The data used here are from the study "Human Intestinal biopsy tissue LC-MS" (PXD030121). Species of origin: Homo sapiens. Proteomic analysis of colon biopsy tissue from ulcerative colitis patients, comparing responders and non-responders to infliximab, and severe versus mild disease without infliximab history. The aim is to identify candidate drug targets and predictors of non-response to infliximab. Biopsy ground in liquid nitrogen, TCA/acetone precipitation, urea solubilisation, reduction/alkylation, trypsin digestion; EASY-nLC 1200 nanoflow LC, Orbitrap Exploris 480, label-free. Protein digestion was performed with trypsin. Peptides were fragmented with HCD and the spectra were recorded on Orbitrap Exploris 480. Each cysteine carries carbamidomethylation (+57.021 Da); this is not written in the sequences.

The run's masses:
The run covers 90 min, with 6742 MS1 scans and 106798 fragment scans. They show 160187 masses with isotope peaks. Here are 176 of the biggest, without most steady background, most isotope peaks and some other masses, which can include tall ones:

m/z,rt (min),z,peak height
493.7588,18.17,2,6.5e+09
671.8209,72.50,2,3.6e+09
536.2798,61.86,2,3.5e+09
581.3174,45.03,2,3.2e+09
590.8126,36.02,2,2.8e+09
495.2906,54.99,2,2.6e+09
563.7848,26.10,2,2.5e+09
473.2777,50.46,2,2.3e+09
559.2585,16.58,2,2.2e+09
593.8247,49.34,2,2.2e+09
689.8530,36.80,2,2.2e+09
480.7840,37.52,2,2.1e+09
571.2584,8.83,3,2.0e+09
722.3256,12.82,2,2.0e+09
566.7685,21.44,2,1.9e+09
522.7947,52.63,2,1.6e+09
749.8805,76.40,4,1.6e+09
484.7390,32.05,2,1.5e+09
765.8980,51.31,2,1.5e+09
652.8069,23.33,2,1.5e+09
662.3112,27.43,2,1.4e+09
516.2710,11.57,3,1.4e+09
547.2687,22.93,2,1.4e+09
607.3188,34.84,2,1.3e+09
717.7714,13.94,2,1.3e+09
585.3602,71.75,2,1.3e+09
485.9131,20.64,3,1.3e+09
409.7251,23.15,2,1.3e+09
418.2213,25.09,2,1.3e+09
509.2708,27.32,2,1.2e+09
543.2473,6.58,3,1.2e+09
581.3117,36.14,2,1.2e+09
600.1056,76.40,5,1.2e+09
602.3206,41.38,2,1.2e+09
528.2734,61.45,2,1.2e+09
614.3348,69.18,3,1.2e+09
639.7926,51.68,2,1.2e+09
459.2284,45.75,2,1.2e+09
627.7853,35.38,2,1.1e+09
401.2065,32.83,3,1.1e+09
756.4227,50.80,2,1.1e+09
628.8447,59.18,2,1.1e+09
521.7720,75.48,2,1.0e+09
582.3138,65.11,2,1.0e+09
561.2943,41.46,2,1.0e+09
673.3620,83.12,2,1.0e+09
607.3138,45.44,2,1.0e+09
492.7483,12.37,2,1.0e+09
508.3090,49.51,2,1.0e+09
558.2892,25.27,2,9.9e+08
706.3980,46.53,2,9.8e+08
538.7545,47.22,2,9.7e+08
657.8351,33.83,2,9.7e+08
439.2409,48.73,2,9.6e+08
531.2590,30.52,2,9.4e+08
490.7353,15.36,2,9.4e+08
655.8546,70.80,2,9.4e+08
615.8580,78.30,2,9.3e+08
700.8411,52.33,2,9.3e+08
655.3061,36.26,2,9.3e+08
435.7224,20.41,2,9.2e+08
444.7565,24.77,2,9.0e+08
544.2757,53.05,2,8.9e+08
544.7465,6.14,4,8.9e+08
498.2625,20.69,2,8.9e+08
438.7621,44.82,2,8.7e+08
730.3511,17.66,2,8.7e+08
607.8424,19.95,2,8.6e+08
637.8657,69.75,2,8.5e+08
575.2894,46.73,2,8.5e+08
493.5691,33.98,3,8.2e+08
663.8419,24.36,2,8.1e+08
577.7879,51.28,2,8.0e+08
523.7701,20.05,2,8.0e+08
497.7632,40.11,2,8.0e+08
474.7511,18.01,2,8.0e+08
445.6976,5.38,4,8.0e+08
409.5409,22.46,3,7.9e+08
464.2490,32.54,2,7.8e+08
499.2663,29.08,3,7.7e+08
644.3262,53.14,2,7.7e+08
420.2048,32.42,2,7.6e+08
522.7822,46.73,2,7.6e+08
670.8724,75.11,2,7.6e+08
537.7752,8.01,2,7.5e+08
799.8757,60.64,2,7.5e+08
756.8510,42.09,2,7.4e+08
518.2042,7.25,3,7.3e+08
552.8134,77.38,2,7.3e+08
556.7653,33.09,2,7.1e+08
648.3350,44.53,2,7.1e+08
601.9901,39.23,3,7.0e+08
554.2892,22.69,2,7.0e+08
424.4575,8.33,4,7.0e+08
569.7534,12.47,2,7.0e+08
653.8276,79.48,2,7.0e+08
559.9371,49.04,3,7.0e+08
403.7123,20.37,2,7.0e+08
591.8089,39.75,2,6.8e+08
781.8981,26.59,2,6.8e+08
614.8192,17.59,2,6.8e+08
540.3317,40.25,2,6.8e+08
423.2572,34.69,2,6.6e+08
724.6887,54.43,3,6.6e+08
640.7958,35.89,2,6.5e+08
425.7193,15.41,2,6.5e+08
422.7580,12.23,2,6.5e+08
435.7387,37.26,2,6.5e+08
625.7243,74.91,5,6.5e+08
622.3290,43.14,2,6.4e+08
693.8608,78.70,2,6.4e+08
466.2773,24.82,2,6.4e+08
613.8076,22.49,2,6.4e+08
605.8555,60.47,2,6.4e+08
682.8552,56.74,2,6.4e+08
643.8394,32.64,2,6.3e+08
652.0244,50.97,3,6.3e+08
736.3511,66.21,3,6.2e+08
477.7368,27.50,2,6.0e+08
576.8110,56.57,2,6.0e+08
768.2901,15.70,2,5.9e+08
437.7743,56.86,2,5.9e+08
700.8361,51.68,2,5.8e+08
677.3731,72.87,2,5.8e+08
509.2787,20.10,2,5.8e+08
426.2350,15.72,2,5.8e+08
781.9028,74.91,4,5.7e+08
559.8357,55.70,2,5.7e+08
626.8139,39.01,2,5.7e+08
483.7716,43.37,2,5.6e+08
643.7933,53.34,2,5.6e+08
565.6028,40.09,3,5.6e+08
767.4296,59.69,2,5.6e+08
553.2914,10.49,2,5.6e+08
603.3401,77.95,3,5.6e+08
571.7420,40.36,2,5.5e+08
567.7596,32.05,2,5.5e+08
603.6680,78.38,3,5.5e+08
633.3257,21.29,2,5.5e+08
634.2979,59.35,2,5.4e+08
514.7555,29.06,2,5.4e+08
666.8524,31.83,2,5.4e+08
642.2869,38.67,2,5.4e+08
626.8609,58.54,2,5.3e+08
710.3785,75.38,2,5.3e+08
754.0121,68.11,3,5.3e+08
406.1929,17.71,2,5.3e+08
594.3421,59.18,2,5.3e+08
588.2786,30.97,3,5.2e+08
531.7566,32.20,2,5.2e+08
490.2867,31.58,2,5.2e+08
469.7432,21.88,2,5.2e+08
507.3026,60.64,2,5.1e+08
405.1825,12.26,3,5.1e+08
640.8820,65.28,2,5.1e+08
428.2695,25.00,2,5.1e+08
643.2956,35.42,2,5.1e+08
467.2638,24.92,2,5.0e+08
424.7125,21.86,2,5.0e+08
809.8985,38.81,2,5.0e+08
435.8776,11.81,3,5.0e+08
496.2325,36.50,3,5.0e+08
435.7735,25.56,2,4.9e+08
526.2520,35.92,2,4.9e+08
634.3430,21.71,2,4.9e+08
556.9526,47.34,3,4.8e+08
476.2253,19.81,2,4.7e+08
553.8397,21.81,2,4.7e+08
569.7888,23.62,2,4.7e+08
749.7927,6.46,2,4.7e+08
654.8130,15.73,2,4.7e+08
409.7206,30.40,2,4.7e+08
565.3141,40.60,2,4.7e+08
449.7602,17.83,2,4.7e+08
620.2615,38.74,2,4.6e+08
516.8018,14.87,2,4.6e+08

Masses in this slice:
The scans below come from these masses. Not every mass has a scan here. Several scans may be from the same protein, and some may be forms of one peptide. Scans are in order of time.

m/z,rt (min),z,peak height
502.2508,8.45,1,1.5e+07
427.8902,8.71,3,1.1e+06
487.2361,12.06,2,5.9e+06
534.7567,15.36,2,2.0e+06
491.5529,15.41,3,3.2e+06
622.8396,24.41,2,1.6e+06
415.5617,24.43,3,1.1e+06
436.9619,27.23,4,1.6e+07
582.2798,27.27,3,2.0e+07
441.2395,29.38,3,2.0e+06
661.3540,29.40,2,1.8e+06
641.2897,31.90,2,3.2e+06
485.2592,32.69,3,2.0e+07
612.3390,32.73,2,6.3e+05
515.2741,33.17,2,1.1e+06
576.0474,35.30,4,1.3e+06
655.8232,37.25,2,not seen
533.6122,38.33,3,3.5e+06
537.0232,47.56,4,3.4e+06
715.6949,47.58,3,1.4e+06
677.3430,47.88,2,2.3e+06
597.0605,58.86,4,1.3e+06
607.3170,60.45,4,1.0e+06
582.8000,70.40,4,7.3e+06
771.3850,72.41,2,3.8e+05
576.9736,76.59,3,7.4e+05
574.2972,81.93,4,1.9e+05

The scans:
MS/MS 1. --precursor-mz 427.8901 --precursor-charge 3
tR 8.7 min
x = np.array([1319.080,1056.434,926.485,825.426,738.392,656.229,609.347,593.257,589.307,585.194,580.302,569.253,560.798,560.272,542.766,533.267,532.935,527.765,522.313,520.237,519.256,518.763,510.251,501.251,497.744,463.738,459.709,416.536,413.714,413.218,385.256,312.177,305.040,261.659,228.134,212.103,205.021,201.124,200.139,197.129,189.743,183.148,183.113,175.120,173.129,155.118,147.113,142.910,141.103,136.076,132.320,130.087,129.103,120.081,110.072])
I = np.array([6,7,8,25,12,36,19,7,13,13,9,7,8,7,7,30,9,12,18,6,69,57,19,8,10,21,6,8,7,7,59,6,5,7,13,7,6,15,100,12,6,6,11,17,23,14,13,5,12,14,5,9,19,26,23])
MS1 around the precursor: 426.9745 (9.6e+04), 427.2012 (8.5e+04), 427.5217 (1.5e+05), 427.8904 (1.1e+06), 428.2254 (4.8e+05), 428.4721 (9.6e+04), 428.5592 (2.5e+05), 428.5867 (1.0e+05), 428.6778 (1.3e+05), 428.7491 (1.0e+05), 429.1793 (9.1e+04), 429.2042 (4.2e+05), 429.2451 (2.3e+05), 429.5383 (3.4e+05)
Interpretation: NIQTSESHPLR [very high, 99%]
Source protein: Receptor-type tyrosine-protein phosphatase eta (PTPRJ, Q12913)
Fragment assignments:
175.120 y1+ +R
385.256 y3+ +PL
522.313 y4+ +H
261.659 y4++
609.347 y5+ +S
738.392 y6+ +E
825.426 y7+ +S
413.218 y7++
926.485 y8+ +T
463.738 y8++
527.765 y9++ +Q
228.134 b2+ +NI
518.763 y9-H2O++
519.256 y9-NH3++
200.139 a2+
110.072 imm H

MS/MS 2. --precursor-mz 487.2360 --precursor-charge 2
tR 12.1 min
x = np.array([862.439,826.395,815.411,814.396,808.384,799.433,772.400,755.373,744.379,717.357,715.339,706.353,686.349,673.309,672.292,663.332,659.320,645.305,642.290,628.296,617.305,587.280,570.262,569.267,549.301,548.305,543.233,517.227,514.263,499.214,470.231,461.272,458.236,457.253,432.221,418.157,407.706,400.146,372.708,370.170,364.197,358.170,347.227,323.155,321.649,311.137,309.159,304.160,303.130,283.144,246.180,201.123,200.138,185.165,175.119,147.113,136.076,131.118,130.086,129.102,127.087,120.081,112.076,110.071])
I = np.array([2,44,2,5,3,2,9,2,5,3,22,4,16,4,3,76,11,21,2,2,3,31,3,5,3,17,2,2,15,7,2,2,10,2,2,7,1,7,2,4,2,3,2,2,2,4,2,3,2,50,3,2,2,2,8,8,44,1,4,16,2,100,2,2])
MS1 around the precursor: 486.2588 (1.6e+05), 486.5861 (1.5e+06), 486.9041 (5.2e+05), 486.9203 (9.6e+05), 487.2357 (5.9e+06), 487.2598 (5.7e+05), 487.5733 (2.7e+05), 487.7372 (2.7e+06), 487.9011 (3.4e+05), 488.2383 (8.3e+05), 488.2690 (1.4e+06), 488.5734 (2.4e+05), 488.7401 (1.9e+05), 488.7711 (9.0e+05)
Interpretation: FYDSNTVK [very high, 99%]
Source protein: Serine/threonine-protein kinase PAK 2 (PAK2, Q13177)
Fragment assignments:
147.113 y1+ +K
246.180 y2+ +V
347.227 y3+ +T
461.272 y4+ +N
548.305 y5+ +S
663.332 y6+ +D
826.395 y7+ +Y
311.137 b2+ +FY
129.102 y1-H2O+
130.086 y1-NH3+
808.384 y7-H2O+
283.144 a2+
201.123 int(TV)
303.130 int(SNT)
418.157 int(DSNT)
120.081 imm F
136.076 imm Y

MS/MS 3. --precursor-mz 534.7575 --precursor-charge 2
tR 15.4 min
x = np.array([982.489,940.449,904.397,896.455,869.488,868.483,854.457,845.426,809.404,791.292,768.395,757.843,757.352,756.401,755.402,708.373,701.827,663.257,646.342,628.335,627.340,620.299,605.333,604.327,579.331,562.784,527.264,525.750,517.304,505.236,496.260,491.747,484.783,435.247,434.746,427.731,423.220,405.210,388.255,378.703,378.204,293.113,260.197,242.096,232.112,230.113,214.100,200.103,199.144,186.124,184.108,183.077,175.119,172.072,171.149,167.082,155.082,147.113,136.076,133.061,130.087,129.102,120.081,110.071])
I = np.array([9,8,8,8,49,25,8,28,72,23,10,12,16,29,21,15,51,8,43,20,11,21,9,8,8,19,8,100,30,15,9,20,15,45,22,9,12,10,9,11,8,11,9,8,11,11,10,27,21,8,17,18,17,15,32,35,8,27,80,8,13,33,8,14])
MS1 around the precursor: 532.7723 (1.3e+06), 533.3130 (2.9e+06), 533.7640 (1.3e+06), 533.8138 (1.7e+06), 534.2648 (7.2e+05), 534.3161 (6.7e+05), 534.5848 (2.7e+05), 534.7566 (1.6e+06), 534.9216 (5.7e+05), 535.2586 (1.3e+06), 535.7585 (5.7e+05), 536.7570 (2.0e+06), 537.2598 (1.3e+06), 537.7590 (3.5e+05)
Interpretation: QMYEEQIK [very high, 99%]
Source protein: Rho GTPase-activating protein 25 (ARHGAP25, P42331)
Fragment assignments:
147.113 y1+ +K
260.197 y2+ +I
388.255 y3+ +Q
517.304 y4+ +E
646.342 y5+ +E
809.404 y6+ +Y
405.210 y6++
940.449 y7+ +M
129.102 y1-H2O+
130.087 y1-NH3+
628.335 y5-H2O+
242.096 b2-H2O+
791.292 b6-H2O+
904.397 b7-H2O+
232.112 a2+
525.750 prec-H2O++
136.076 imm Y

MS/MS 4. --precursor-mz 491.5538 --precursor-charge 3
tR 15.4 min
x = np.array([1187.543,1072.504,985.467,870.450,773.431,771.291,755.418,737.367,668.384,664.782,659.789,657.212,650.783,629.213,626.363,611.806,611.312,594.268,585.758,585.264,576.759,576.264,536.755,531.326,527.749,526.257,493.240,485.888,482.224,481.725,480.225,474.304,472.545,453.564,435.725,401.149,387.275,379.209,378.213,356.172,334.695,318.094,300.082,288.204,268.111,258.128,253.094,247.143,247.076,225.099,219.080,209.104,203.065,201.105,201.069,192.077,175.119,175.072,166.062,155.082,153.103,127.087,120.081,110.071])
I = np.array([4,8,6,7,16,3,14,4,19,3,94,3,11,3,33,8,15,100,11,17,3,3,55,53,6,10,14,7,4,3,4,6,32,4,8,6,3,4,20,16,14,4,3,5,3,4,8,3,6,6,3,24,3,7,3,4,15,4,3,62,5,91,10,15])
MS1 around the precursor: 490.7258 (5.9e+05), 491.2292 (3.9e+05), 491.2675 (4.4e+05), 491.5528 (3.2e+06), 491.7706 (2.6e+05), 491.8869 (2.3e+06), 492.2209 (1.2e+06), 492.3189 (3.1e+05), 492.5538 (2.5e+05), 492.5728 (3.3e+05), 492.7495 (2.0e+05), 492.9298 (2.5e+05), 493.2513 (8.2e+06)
Interpretation: GPMDSDDSHGSVLR [very high, 99%]
Source protein: ATP-dependent (S)-NAD(P)H-hydrate dehydratase (NAXD, Q8IW45)
Fragment assignments:
175.119 y1+ +R
288.204 y2+ +L
387.275 y3+ +V
474.304 y4+ +S
531.326 y5+ +G
668.384 y6+ +H
334.695 y6++
755.418 y7+ +S
378.213 y7++
870.450 y8+ +D
435.725 y8++
985.467 y9+ +D
493.240 y9++
1072.504 y10+ +S
536.755 y10++
594.268 y11++ +D
659.789 y12++ +M
472.545 y13+++ +P
155.082 b2+ +GP
401.149 b4+ +MD
527.749 y10-H2O++
585.264 y11-H2O++
585.758 y11-NH3++
650.783 y12-H2O++
268.111 b3-H2O+
127.087 a2+
258.128 a3+
175.072 int(DS-CO)
203.065 int(DS)
219.080 int(MD-CO)
225.099 int(SH)
247.076 int(MD)
300.082 int(DSD-H2O)
318.094 int(DSD)
110.071 imm H

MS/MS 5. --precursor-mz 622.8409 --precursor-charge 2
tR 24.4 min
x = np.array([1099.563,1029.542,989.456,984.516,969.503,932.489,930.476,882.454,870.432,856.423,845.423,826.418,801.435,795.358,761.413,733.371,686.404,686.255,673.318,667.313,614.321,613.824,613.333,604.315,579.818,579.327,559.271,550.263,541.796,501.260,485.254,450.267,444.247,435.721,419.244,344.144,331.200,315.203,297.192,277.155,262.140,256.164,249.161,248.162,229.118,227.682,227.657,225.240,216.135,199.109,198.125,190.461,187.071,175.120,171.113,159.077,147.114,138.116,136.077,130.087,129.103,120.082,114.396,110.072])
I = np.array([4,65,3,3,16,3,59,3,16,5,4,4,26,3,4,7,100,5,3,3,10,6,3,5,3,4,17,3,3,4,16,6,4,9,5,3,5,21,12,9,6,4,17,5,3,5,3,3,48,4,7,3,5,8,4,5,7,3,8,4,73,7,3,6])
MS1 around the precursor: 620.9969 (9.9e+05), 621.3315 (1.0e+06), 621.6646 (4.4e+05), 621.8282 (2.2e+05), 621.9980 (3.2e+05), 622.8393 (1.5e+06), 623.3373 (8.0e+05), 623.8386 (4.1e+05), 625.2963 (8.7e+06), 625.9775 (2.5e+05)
Interpretation: SKVEDPAVIMR [very high, 99%]
Source protein: Rho GTPase-activating protein 25 (ARHGAP25, P42331)
Fragment assignments:
175.120 y1+ +R
419.244 y3+ +IM
686.404 y6+ +PAV
801.435 y7+ +D
930.476 y8+ +E
1029.542 y9+ +V
579.327 y10++ +K
216.135 b2+ +SK
315.203 b3+ +V
444.247 b4+ +E
559.271 b5+ +D
198.125 b2-H2O+
199.109 b2-NH3+
297.192 b3-H2O+
614.321 prec-NH3++
171.113 int(AV)
229.118 int(VE)
344.144 int(VED)

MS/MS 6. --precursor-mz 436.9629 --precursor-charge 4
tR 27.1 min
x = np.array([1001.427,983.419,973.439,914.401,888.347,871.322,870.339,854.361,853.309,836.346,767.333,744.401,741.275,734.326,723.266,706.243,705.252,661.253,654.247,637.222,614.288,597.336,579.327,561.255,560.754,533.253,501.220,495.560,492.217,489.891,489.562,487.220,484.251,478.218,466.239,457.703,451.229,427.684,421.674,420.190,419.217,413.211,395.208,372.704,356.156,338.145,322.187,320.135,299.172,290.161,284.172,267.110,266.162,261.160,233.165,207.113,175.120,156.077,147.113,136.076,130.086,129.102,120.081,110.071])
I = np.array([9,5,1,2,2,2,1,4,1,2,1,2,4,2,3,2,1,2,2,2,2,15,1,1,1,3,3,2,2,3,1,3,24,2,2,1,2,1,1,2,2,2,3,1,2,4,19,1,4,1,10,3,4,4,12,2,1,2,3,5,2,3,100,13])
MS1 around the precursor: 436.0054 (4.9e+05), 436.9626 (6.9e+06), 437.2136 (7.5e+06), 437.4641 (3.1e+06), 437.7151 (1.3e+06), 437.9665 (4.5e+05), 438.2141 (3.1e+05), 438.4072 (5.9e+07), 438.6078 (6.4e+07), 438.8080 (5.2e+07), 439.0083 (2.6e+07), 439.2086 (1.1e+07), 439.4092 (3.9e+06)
Interpretation: FLQEHGSDSFLAEHK [very high, 99%]
Source protein: Peptidyl-prolyl cis-trans isomerase FKBP3 (FKBP3, Q00688)
Fragment assignments:
147.113 y1+ +K
284.172 y2+ +H
413.211 y3+ +E
207.113 y3++
484.251 y4+ +A
597.336 y5+ +L
299.172 y5++
744.401 y6+ +F
372.704 y6++
614.288 y11++
495.560 y13+++ +QE
533.253 y14+++ +L
261.160 b2+ +FL
914.401 b8+
457.703 b8++
1001.427 b9+ +S
501.220 b9++
129.102 y1-H2O+
130.086 y1-NH3+
266.162 y2-H2O+
395.208 y3-H2O+
466.239 y4-H2O+
579.327 y5-H2O+
290.161 y5-H2O++
734.326 y13-NH3++
983.419 b9-H2O+
492.217 b9-H2O++
233.165 a2+
973.439 a9+
267.110 int(EH)
320.135 int(AEH-H2O)
338.145 int(AEH)
451.229 int(LAEH)
110.071 imm H
120.081 imm F

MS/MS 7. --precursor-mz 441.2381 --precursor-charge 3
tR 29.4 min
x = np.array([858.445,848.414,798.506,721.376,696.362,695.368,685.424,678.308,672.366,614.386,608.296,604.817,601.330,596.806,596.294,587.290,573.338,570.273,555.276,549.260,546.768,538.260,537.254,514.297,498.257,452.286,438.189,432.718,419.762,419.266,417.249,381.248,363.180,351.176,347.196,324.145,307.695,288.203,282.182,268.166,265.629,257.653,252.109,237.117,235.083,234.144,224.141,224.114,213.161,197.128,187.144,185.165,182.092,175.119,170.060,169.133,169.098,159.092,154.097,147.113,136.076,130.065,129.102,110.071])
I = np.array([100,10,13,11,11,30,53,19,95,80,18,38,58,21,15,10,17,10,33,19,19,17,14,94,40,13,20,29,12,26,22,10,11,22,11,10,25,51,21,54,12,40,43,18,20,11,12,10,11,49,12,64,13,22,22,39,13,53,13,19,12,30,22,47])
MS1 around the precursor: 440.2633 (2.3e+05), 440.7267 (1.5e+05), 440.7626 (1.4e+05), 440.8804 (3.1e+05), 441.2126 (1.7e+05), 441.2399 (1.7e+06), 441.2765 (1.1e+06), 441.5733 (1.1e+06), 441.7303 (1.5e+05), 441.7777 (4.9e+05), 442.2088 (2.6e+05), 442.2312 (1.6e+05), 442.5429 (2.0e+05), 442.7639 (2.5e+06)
Interpretation: IVNHWASPELR [very high, 99%]
Source protein: Protein transport protein Sec16A (SEC16A, O15027)
Fragment assignments:
175.119 y1+ +R
288.203 y2+ +L
417.249 y3+ +E
514.297 y4+ +P
257.653 y4++
601.330 y5+ +S
672.366 y6+ +A
858.445 y7+ +W
498.257 y8++ +H
555.276 y9++ +N
604.817 y10++ +V
213.161 b2+ +IV
721.376 b6+
546.768 y9-NH3++
596.294 y10-NH3++
185.165 a2+
224.114 int(NH-CO)
252.109 int(NH)
324.145 int(HW)
351.176 int(VNH)
438.189 int(NHW)
537.254 int(VNHW)
110.071 imm H
159.092 imm W

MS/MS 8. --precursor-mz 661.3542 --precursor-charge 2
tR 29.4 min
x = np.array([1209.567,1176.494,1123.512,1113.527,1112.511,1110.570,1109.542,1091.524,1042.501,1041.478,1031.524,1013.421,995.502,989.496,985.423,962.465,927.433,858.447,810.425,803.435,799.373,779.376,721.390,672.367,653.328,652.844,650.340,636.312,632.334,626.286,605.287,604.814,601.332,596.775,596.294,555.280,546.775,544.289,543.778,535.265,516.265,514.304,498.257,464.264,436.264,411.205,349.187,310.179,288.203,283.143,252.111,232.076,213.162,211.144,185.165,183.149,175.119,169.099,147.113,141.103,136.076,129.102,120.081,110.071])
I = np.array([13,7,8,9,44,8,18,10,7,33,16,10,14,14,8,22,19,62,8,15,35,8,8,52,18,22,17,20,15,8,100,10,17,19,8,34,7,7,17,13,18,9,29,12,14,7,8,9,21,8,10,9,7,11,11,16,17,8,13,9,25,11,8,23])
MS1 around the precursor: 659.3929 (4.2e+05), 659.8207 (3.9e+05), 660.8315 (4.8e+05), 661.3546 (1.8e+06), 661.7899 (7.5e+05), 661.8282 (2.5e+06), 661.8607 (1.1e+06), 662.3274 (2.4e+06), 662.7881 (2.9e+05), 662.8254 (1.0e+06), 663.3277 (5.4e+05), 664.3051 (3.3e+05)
The same neutral mass as scan 7, in a different charge state and at about the same time. Recurring here: that scan's y2+, y4+, y5+, y6+, y7+, y8++, y9++ and y10++.
Interpretation: IVNHWASPELR [very high, 99%]
Source protein: Protein transport protein Sec16A (SEC16A, O15027)
Fragment assignments:
175.119 y1+ +R
288.203 y2+ +L
514.304 y4+ +PE
601.332 y5+ +S
672.367 y6+ +A
858.447 y7+ +W
995.502 y8+ +H
498.257 y8++
1109.542 y9+ +N
555.280 y9++
604.814 y10++ +V
213.162 b2+ +IV
464.264 b4+ +NH
650.340 b5+ +W
721.390 b6+ +A
1091.524 y9-H2O+
596.294 y10-NH3++
310.179 b3-NH3+
632.334 b5-H2O+
185.165 a2+
436.264 a4+
652.844 prec-NH3++
110.071 imm H
Probably mixed in: LPANQYTWSSR, charge 2, m/z 661.83; its peaks: b2+ 211.144, y4+ 535.265, y5+ 636.312, y6+ 799.373, y7+ 927.433, y8+ 1041.478, y9+ 1112.511, y10+ 1209.567

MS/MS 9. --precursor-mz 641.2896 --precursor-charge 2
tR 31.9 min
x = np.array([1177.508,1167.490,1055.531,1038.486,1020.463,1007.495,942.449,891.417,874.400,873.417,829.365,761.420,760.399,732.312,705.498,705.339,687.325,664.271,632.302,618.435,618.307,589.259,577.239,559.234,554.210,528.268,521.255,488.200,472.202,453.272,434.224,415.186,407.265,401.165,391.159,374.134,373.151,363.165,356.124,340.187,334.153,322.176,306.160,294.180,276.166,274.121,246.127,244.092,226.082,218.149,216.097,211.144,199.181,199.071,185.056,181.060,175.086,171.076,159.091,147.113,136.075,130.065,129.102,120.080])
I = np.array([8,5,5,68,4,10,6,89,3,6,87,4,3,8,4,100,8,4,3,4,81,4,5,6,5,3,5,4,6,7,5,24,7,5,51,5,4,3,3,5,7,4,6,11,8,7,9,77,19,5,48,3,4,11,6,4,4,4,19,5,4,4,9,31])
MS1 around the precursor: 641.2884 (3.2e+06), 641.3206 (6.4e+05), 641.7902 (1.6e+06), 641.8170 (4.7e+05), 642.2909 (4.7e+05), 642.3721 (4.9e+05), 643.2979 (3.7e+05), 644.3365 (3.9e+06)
Interpretation: NEFWSPSSEAK [very high, 99%]
Source protein: Rho GTPase-activating protein 25 (ARHGAP25, P42331)
Fragment assignments:
147.113 y1+ +K
218.149 y2+ +A
434.224 y4+ +SE
521.255 y5+ +S
618.307 y6+ +P
705.339 y7+ +S
891.417 y8+ +W
1038.486 y9+ +F
244.092 b2+ +NE
391.159 b3+ +F
577.239 b4+ +W
664.271 b5+ +S
129.102 y1-H2O+
687.325 y7-H2O+
226.082 b2-H2O+
373.151 b3-H2O+
374.134 b3-NH3+
559.234 b4-H2O+
216.097 a2+
363.165 a3+
306.160 int(FW-CO)
334.153 int(FW)
401.165 int(PSSE)
472.202 int(PSSEA)
120.080 imm F
159.091 imm W

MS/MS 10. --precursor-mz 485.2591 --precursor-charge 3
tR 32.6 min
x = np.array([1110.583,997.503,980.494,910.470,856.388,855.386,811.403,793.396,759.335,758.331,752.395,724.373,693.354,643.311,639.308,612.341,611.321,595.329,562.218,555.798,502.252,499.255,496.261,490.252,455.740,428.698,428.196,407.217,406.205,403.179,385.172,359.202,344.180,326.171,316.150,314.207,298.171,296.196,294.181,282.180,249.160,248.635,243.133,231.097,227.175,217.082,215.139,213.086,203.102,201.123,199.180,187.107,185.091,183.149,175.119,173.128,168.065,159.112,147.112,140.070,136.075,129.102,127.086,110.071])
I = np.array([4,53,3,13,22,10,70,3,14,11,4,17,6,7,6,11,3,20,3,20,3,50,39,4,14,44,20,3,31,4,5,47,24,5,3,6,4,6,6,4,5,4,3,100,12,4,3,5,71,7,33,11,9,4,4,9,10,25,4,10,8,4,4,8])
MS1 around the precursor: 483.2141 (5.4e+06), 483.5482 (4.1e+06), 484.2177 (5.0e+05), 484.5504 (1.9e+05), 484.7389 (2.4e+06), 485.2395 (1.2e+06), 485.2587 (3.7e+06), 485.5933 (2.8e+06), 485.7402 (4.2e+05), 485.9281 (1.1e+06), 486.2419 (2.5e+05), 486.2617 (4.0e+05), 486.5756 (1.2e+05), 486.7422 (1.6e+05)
Interpretation: TELISVSEVHPSR [very high, 99%]
Source protein: Signal transducer and activator of transcription 1-alpha/beta (STAT1, P42224)
Fragment assignments:
175.119 y1+ +R
359.202 y3+ +PS
496.261 y4+ +H
248.635 y4++
595.329 y5+ +V
298.171 y5++
724.373 y6+ +E
811.403 y7+ +S
406.205 y7++
910.470 y8+ +V
455.740 y8++
997.503 y9+ +S
499.255 y9++
1110.583 y10+ +I
555.798 y10++
612.341 y11++ +L
231.097 b2+ +TE
344.180 b3+ +L
793.396 y7-H2O+
490.252 y9-H2O++
213.086 b2-H2O+
326.171 b3-H2O+
203.102 a2+
159.112 int(SV-CO)
173.128 int(IS-CO)
185.091 int(PS)
187.107 int(SV)
199.180 int(LI-CO)
201.123 int(IS)
215.139 int(EL-CO)
217.082 int(SE)
227.175 int(LI)
243.133 int(EL)
296.196 int(LIS-H2O)
314.207 int(LIS)
316.150 int(VSE)
403.179 int(SVSE)
110.071 imm H

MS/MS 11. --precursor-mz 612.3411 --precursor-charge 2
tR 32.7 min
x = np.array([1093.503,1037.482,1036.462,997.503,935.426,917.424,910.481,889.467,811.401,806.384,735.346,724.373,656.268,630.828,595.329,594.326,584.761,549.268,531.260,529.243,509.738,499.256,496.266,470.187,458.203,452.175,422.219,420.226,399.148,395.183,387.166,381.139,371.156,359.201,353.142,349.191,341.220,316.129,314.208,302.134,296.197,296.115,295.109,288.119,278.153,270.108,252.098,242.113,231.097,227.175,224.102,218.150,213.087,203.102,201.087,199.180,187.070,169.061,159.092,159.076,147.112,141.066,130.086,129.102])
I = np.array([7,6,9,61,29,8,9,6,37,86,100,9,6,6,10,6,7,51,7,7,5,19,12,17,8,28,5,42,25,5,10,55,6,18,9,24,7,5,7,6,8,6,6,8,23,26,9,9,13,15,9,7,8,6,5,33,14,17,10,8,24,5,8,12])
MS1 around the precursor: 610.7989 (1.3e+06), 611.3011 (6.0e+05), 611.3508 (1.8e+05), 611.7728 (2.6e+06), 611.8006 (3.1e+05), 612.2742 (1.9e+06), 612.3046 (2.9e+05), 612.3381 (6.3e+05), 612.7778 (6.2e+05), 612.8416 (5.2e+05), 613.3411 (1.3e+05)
Compared with scan 10, this peptide measures about 230.09 Da lighter. Recurring here: scan 10's y3+, y4+, y5+, y6+, y7+, y8+, y9+ and y9++.
Interpretation: LISVSEVHPSR [very high, 99%]
Source protein: Signal transducer and activator of transcription 1-alpha/beta (STAT1, P42224)
Fragment assignments:
359.201 y3+ +PSR
496.266 y4+ +H
595.329 y5+ +V
724.373 y6+ +E
811.401 y7+ +S
910.481 y8+ +V
997.503 y9+ +S
499.256 y9++
227.175 b2+ +LI
314.208 b3+ +S
296.197 b3-H2O+
199.180 a2+

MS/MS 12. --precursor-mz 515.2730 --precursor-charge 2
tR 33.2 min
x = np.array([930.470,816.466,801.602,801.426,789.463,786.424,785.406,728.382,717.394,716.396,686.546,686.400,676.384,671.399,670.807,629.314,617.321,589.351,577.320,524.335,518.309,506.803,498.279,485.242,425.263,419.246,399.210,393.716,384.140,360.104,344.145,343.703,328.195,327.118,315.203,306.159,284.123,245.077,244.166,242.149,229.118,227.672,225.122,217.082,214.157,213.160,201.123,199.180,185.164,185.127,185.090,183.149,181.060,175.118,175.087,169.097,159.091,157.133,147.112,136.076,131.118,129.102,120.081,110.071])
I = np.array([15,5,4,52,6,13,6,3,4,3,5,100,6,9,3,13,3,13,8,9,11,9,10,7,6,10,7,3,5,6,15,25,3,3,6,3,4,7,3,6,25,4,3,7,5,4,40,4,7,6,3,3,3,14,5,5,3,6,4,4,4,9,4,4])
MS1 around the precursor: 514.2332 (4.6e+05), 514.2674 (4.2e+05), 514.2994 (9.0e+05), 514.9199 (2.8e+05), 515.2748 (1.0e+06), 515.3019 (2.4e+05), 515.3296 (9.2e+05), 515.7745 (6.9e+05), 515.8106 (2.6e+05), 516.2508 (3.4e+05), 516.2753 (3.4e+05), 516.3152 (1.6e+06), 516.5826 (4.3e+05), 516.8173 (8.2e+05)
Compared with scan 5, this peptide measures about 215.14 Da lighter. Shared peaks include that scan's y1+, y3+, y6+, y7+ and y8+. Shifted by that mass: that scan's b4+ to 229.118 (b2+ here), b5+ to 344.145 (b3+ here).
Interpretation: VEDPAVIMR [very high, 99%]
Source protein: Rho GTPase-activating protein 25 (ARHGAP25, P42331)
Fragment assignments:
175.118 y1+ +R
306.159 y2+ +M
419.246 y3+ +I
518.309 y4+ +V
589.351 y5+ +A
686.400 y6+ +P
343.703 y6++
801.426 y7+ +D
930.470 y8+ +E
229.118 b2+ +VE
344.145 b3+ +D
201.123 a2+
169.097 int(PA)
185.164 int(VI-CO)
213.160 int(VI)
217.082 int(ED-CO)
245.077 int(ED)
284.123 int(DPA)

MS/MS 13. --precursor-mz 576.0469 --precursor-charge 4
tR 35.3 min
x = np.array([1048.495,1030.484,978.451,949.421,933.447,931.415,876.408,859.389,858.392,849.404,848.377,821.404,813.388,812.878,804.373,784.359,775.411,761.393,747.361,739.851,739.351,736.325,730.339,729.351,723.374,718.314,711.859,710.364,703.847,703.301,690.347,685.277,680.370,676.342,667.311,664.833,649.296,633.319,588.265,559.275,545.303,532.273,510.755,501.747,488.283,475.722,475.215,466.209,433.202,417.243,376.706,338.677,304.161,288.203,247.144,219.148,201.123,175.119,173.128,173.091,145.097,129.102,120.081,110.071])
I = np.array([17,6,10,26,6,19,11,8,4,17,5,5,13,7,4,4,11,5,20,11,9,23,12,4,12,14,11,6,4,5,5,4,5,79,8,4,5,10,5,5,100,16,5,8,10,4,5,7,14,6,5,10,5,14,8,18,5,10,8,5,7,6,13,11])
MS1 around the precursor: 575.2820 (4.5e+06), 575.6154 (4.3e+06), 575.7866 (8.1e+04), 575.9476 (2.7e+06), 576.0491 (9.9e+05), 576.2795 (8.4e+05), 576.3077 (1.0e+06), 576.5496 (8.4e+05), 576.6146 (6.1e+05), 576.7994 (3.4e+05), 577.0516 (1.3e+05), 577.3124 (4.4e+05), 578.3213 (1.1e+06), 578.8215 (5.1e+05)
Interpretation: TANKDHLVTAYNHLFETK[+43.0058]R [very low, 35%]
Source protein: Peptidyl-prolyl cis-trans isomerase FKBP3 (FKBP3, Q00688), if the peptide is right
Fragment assignments:
175.119 y1+ +R
723.374 y5+
711.859 y11++
761.393 y12++ +V
710.364 y17+++
173.091 b2+ +TA
667.311 b6+
664.833 b12++
559.275 y4-NH3+
649.296 b6-H2O+
145.097 a2+
110.071 imm H
120.081 imm F

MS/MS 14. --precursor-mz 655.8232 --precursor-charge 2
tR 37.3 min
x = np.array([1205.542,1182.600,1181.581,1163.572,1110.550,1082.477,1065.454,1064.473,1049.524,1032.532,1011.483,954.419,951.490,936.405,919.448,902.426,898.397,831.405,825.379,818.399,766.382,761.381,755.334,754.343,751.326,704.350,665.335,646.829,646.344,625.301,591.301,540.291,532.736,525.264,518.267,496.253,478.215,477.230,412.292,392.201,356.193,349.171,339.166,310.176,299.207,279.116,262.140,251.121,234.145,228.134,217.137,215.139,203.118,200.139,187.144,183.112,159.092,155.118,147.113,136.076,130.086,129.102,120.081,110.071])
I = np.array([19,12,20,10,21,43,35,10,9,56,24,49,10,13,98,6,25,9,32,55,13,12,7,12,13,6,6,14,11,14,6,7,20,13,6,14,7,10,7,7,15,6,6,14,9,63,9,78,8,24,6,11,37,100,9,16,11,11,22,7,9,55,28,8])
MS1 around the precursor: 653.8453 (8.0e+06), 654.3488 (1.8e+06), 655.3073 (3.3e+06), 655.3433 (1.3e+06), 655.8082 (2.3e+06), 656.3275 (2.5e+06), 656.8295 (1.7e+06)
Interpretation: FMITGGNLQDSK [very high, 99%]
Source protein: Deoxyribonuclease TATDN1 (TATDN1, Q6P1N9)
Fragment assignments:
147.113 y1+ +K
234.145 y2+ +S
349.171 y3+ +D
477.230 y4+ +Q
704.350 y6+ +NL
761.381 y7+ +G
818.399 y8+ +G
919.448 y9+ +T
1032.532 y10+ +I
1163.572 y11+ +M
279.116 b2+ +FM
392.201 b3+ +I
129.102 y1-H2O+
130.086 y1-NH3+
902.426 y9-NH3+
251.121 a2+
120.081 imm F
Probably mixed in: NLQEAEEWYK, charge 2, m/z 655.30; its peaks: b2+ 228.134, y2+ 310.176, b3+ 356.193, y3+ 496.253, y4+ 625.301, y5+ 754.343, y6+ 825.379, y7+ 954.419, y8+ 1082.477

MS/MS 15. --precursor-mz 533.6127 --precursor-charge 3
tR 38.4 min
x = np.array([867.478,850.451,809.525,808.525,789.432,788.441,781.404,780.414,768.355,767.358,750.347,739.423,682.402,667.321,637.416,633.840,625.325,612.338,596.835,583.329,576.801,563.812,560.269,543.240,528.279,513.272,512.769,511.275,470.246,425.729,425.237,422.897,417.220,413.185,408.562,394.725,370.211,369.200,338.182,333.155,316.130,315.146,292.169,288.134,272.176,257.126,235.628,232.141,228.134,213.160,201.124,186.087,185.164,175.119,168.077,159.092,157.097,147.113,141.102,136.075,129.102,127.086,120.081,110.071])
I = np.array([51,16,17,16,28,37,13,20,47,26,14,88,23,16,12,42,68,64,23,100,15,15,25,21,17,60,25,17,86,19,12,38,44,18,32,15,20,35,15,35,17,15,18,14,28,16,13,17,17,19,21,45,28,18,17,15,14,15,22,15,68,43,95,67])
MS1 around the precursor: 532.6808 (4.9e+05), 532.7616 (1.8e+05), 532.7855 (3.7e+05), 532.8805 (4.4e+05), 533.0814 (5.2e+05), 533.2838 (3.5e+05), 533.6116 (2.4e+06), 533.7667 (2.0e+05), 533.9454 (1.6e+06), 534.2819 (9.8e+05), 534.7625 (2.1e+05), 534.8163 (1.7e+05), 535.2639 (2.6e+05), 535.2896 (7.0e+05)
Interpretation: QGFPMK[+43.0058]QGVLTHGR [high, 85%]
Source protein: Small ribosomal subunit protein eS6 (RPS6, P62753)
Fragment assignments:
175.119 y1+ +R
232.141 y2+ +G
369.200 y3+ +H
470.246 y4+ +T
235.628 y4++
583.329 y5+ +L
292.169 y5++
682.402 y6+ +V
739.423 y7+ +G
370.211 y7++
867.478 y8+ +Q
633.840 y11++ +PMK[+43.0058]
422.897 y11+++
186.087 b2+ +QG
333.155 b3+ +F
850.451 y8-NH3+
425.237 y8-H2O++
425.729 y8-NH3++
511.275 y9-NH3++
576.801 y10-NH3++
625.325 y11-NH3++
168.077 b2-H2O+
315.146 b3-H2O+
316.130 b3-NH3+
413.185 b4-NH3+
543.240 b5-H2O+
129.102 int(GV-CO)
157.097 int(GV)
185.164 int(VL-CO)
213.160 int(VL)
110.071 imm H
120.081 imm F

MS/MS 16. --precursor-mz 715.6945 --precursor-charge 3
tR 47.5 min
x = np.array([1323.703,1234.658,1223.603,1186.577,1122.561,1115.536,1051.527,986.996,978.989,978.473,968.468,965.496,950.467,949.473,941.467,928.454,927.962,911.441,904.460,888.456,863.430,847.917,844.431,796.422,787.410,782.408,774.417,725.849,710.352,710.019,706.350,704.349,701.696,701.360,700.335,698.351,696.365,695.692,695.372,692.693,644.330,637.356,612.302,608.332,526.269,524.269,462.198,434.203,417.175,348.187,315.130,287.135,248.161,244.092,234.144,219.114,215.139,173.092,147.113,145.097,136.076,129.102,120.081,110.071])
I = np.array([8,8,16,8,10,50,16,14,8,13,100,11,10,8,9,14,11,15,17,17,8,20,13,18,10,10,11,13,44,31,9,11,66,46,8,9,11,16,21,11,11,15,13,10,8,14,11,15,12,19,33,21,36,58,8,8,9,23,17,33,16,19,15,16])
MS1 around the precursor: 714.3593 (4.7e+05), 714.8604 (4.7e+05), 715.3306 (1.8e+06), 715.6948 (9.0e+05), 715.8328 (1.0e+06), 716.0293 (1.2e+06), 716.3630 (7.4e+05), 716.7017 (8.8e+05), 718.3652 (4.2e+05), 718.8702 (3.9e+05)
Interpretation: TANK[+43.0058]DHLVTAYNHLFETK [high, 90%]
Source protein: Peptidyl-prolyl cis-trans isomerase FKBP3 (FKBP3, Q00688)
Fragment assignments:
147.113 y1+ +K
248.161 y2+ +T
524.269 y4+ +FE
637.356 y5+ +L
774.417 y6+ +H
888.456 y7+ +N
1051.527 y8+ +Y
526.269 y8++
1122.561 y9+ +A
1223.603 y10+ +T
612.302 y10++
844.431 y14++
986.996 y16++ +NK[+43.0058]
173.092 b2+ +TA
287.135 b3+ +N
949.473 b16++
129.102 y1-H2O+
978.473 y16-NH3++
904.460 b8-H2O+
145.097 a2+
710.019 prec-NH3+++
110.071 imm H
120.081 imm F
136.076 imm Y
710.352 prec-NH3+++ iso1

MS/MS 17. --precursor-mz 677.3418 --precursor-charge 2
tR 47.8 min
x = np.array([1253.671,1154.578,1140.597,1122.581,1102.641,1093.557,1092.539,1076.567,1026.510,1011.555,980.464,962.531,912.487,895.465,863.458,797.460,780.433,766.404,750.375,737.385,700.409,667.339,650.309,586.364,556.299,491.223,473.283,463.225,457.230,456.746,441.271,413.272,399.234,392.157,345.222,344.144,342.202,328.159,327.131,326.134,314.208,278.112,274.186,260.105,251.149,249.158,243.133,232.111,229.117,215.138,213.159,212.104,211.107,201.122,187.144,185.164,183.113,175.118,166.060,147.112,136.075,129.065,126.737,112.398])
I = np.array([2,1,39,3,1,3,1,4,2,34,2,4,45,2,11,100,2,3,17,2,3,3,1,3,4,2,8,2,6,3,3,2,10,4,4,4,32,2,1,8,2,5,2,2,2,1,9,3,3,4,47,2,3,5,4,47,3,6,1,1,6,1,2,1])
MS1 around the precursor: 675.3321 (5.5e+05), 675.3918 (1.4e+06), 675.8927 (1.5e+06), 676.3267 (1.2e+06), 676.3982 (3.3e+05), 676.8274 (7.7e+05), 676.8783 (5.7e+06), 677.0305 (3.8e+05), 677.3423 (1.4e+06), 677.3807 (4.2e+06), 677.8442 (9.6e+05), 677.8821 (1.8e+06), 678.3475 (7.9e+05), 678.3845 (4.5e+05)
Interpretation: YNNVLPYDISR [high, 90%]
Source protein: Receptor-type tyrosine-protein phosphatase eta (PTPRJ, Q12913)
Fragment assignments:
175.118 y1+ +R
750.375 y6+
863.458 y7+ +L
962.531 y8+ +V
1076.567 y9+ +N
278.112 b2+ +YN
392.157 b3+ +N
491.223 b4+ +V
1092.539 b9+
260.105 b2-H2O+
463.225 a4+
136.075 imm Y

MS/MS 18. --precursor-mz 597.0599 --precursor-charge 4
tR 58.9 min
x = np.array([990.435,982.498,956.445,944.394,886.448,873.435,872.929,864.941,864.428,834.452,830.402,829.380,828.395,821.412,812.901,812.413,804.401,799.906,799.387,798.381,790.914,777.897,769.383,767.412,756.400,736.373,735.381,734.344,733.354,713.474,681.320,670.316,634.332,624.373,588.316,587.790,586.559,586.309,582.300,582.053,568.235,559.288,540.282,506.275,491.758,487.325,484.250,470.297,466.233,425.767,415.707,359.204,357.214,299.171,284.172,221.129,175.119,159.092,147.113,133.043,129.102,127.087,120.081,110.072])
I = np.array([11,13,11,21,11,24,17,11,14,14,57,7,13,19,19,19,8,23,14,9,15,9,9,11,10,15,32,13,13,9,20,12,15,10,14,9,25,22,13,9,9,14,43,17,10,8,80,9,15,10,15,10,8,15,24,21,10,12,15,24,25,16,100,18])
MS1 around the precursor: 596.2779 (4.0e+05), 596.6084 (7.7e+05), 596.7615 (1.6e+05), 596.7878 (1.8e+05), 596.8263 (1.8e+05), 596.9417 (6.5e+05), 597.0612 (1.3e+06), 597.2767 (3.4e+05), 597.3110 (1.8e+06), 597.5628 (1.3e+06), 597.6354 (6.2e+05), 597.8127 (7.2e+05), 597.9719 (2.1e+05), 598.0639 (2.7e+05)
Compared with scan 6, this peptide measures about 640.39 Da heavier. The peaks in common include that scan's y1+, y2+, y4+ and y5++. Moved by the same mass, divided by the ion's charge: that scan's b8++ to 777.897 (b13++ here), b9++ to 821.412 (b14++ here).
Interpretation: KDIIK[+43.0058]FLQEHGSDSFLAEHK [high, 85%]
Source protein: Peptidyl-prolyl cis-trans isomerase FKBP3 (FKBP3, Q00688)
Fragment assignments:
147.113 y1+ +K
284.172 y2+ +H
484.250 y4+ +AE
299.171 y5++ +L
799.387 y14++
872.929 y15++ +F
357.214 b3+ +KDI
470.297 b4+ +I
777.897 b13++
821.412 b14++ +S
129.102 y1-H2O+
466.233 y4-H2O+
624.373 b5-NH3+
769.383 b13-NH3++
812.413 b14-H2O++
812.901 b14-NH3++
886.448 b15-NH3++
110.072 imm H
120.081 imm F
873.435 y15++ iso1

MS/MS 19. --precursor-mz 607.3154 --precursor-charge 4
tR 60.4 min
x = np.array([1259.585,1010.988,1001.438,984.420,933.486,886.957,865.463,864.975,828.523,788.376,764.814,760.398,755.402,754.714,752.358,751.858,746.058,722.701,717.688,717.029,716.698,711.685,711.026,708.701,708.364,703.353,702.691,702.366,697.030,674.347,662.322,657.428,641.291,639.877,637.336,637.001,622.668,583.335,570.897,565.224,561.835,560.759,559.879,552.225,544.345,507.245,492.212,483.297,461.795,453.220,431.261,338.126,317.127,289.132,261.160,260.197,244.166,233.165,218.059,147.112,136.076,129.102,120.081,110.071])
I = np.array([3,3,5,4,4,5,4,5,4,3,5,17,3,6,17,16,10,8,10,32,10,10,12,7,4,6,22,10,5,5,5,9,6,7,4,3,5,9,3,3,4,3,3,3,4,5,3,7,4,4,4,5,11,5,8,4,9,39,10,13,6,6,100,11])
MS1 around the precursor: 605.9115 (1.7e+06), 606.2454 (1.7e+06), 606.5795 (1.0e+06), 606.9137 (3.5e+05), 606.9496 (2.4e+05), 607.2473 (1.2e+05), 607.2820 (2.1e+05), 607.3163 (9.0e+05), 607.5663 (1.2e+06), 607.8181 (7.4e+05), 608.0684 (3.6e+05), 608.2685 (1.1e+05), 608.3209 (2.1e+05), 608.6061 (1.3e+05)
Against scan 6, this peptide measures about 681.41 Da heavier. Recurring here: that scan's b2+, b9+ and y1+. Moved by the same mass, divided by the ion's charge: scan 6's y5++ to 639.877 (y11++ here), y13+++ to 722.701 (y19+++ here), y14+++ to 760.398 (y20+++ here).
Interpretation: FLQEHGSDSFLAEHK[+43.0058]LLGNIK [high, 90%]
Source protein: Peptidyl-prolyl cis-trans isomerase FKBP3 (FKBP3, Q00688)
Fragment assignments:
147.112 y1+ +K
260.197 y2+ +I
431.261 y4+ +GN
544.345 y5+ +L
657.428 y6+ +L
828.523 y7+ +K[+43.0058]
483.297 y8++ +H
583.335 y10++ +AE
639.877 y11++ +L
637.001 y17+++
722.701 y19+++ +QE
760.398 y20+++ +L
261.160 b2+ +FL
1001.438 b9+
129.102 y1-H2O+
492.212 b9-H2O++
233.165 a2+
110.071 imm H
120.081 imm F
637.336 y17+++ iso1

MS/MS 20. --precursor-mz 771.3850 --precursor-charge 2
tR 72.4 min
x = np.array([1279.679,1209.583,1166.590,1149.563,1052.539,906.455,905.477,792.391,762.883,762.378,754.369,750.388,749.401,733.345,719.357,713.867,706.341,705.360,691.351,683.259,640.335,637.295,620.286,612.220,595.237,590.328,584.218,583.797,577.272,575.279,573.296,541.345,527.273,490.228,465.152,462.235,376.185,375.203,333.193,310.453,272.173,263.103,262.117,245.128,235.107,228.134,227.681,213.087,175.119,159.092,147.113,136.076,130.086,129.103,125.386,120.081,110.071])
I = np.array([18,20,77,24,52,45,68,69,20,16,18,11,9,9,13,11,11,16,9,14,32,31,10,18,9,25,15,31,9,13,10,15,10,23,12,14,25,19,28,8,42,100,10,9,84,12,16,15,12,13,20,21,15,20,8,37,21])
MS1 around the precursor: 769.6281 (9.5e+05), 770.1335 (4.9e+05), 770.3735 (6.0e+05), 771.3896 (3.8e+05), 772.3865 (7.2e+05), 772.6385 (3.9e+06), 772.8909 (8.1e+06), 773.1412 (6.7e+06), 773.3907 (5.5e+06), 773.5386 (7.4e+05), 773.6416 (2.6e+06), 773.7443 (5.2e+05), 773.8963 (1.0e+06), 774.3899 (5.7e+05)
Interpretation: DFINFISDKEWK [very high, 99%]
Source protein: Thioredoxin-related transmembrane protein 1 (TMX1, Q9H3N1)
Fragment assignments:
147.113 y1+ +K
333.193 y2+ +W
462.235 y3+ +E
590.328 y4+ +K
705.360 y5+ +D
792.391 y6+ +S
905.477 y7+ +I
1052.539 y8+ +F
1166.590 y9+ +N
583.797 y9++
1279.679 y10+ +I
640.335 y10++
713.867 y11++ +F
263.103 b2+ +DF
376.185 b3+ +I
490.228 b4+ +N
637.295 b5+ +F
750.388 b6+ +I
1209.583 b10+
129.103 y1-H2O+
130.086 y1-NH3+
573.296 y4-NH3+
1149.563 y9-NH3+
575.279 y9-NH3++
733.345 b6-NH3+
235.107 a2+
762.378 prec-H2O++
762.883 prec-NH3++
228.134 int(IN)
262.117 int(NF)
375.203 int(FIN)
120.081 imm F
159.092 imm W

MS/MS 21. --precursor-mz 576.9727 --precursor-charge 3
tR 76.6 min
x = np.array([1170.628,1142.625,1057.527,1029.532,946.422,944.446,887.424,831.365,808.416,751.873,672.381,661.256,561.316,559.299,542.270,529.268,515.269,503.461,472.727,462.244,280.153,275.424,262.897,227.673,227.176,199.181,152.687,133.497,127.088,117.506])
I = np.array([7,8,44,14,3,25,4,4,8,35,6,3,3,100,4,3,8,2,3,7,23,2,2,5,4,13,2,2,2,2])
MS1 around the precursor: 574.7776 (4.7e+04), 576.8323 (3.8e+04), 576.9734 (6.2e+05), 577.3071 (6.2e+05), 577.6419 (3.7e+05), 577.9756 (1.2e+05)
Interpretation: LLGPNASPDGLIPWTR with a sodium ion in place of a proton (+21.982 Da) (unlocalised) [low, 40%]
Source protein: Signal transducer and activator of transcription 1-alpha/beta (STAT1, P42224), if the peptide is right
Fragment assignments:
462.244 y3+ +WTR
559.299 y4+ +P
280.153 y4++
672.381 y5+ +I
751.873 y14++
808.416 y15++ +L
227.176 b2+ +LL
887.424 b9+
944.446 b10+ +G
1057.527 b11+ +L
542.270 y4-NH3+
199.181 a2+
1029.532 a11+

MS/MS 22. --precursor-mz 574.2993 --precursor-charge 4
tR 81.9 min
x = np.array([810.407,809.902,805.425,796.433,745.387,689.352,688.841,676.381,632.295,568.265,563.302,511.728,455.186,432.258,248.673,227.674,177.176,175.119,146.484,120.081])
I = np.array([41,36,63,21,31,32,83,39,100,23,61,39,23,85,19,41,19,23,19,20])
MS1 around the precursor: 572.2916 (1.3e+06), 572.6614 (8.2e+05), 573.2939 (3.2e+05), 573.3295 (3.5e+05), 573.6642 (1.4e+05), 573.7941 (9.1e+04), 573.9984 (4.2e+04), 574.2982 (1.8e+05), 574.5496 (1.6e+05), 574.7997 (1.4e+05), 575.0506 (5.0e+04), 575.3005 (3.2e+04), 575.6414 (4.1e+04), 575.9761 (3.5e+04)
Interpretation: DRNEPCHIIQILEIMSAVR [very high, 99%]
Source protein: Deoxyribonuclease TATDN1 (TATDN1, Q6P1N9)
Fragment assignments:
175.119 y1+ +R
432.258 y4+ +SAV
563.302 y5+ +M
676.381 y6+ +I
805.425 y7+ +E
455.186 b7++
511.728 b8++ +I
568.265 b9++ +I
632.295 b10++ +Q
688.841 b11++ +I
745.387 b12++ +L
809.902 b13++ +E
810.407 b13++ iso1

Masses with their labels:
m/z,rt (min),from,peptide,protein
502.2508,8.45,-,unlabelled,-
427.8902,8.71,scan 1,NIQTSESHPLR,PTPRJ
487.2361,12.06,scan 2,FYDSNTVK,PAK2
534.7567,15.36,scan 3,QMYEEQIK,ARHGAP25
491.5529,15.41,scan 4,GPMDSDDSHGSVLR,NAXD
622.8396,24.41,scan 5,SKVEDPAVIMR,ARHGAP25
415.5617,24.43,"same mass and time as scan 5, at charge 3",SKVEDPAVIMR,ARHGAP25
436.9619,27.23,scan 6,FLQEHGSDSFLAEHK,FKBP3
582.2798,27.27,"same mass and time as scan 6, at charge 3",FLQEHGSDSFLAEHK,FKBP3
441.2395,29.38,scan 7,IVNHWASPELR,SEC16A
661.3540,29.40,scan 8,IVNHWASPELR,SEC16A
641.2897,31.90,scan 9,NEFWSPSSEAK,ARHGAP25
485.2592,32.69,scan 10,TELISVSEVHPSR,STAT1
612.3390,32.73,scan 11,LISVSEVHPSR,STAT1
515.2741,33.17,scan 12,VEDPAVIMR,ARHGAP25
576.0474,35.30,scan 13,TANKDHLVTAYNHLFETK[+43.0058]R (only a guess),"FKBP3, if the peptide is right"
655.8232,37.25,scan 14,FMITGGNLQDSK,TATDN1
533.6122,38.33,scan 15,QGFPMK[+43.0058]QGVLTHGR,RPS6
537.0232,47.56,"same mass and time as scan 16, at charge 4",TANK[+43.0058]DHLVTAYNHLFETK,FKBP3
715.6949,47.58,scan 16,TANK[+43.0058]DHLVTAYNHLFETK,FKBP3
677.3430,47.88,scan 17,YNNVLPYDISR,PTPRJ
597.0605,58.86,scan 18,KDIIK[+43.0058]FLQEHGSDSFLAEHK,FKBP3
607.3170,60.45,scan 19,FLQEHGSDSFLAEHK[+43.0058]LLGNIK,FKBP3
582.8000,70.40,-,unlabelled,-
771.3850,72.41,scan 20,DFINFISDKEWK,TMX1
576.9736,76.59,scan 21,"LLGPNASPDGLIPWTR, carrying a sodium ion in place of a proton (+21.982 Da) at an undetermined site (only a guess)","STAT1, if the peptide is right"
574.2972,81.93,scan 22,DRNEPCHIIQILEIMSAVR,TATDN1

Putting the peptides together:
- Scans 1 and 17: 2 peptides of Receptor-type tyrosine-protein phosphatase eta (PTPRJ, Q12913). These scans cover residues 1071-1081 and 1186-1196 of its 1337 residues.
- Scans 3, 5, 9 and 12: 4 peptides of Rho GTPase-activating protein 25 (ARHGAP25, P42331). These scans cover residues 323-333, 467-477 and 569-576 of its 645 residues.
- Scans 6, 16, 18 and 19: 4 peptides of Peptidyl-prolyl cis-trans isomerase FKBP3 (FKBP3, Q00688). These scans cover residues 23-48 and 53-70 of its 224 residues. Scan 13 may belong here too.
- Scans 10 and 11: 2 peptides of Signal transducer and activator of transcription 1-alpha/beta (STAT1, P42224). These scans cover residues 704-716 of its 750 residues. Scan 21 may belong here too.
- Scans 14 and 22: 2 peptides of Deoxyribonuclease TATDN1 (TATDN1, Q6P1N9). These scans cover residues 47-58 and 256-274 of its 297 residues.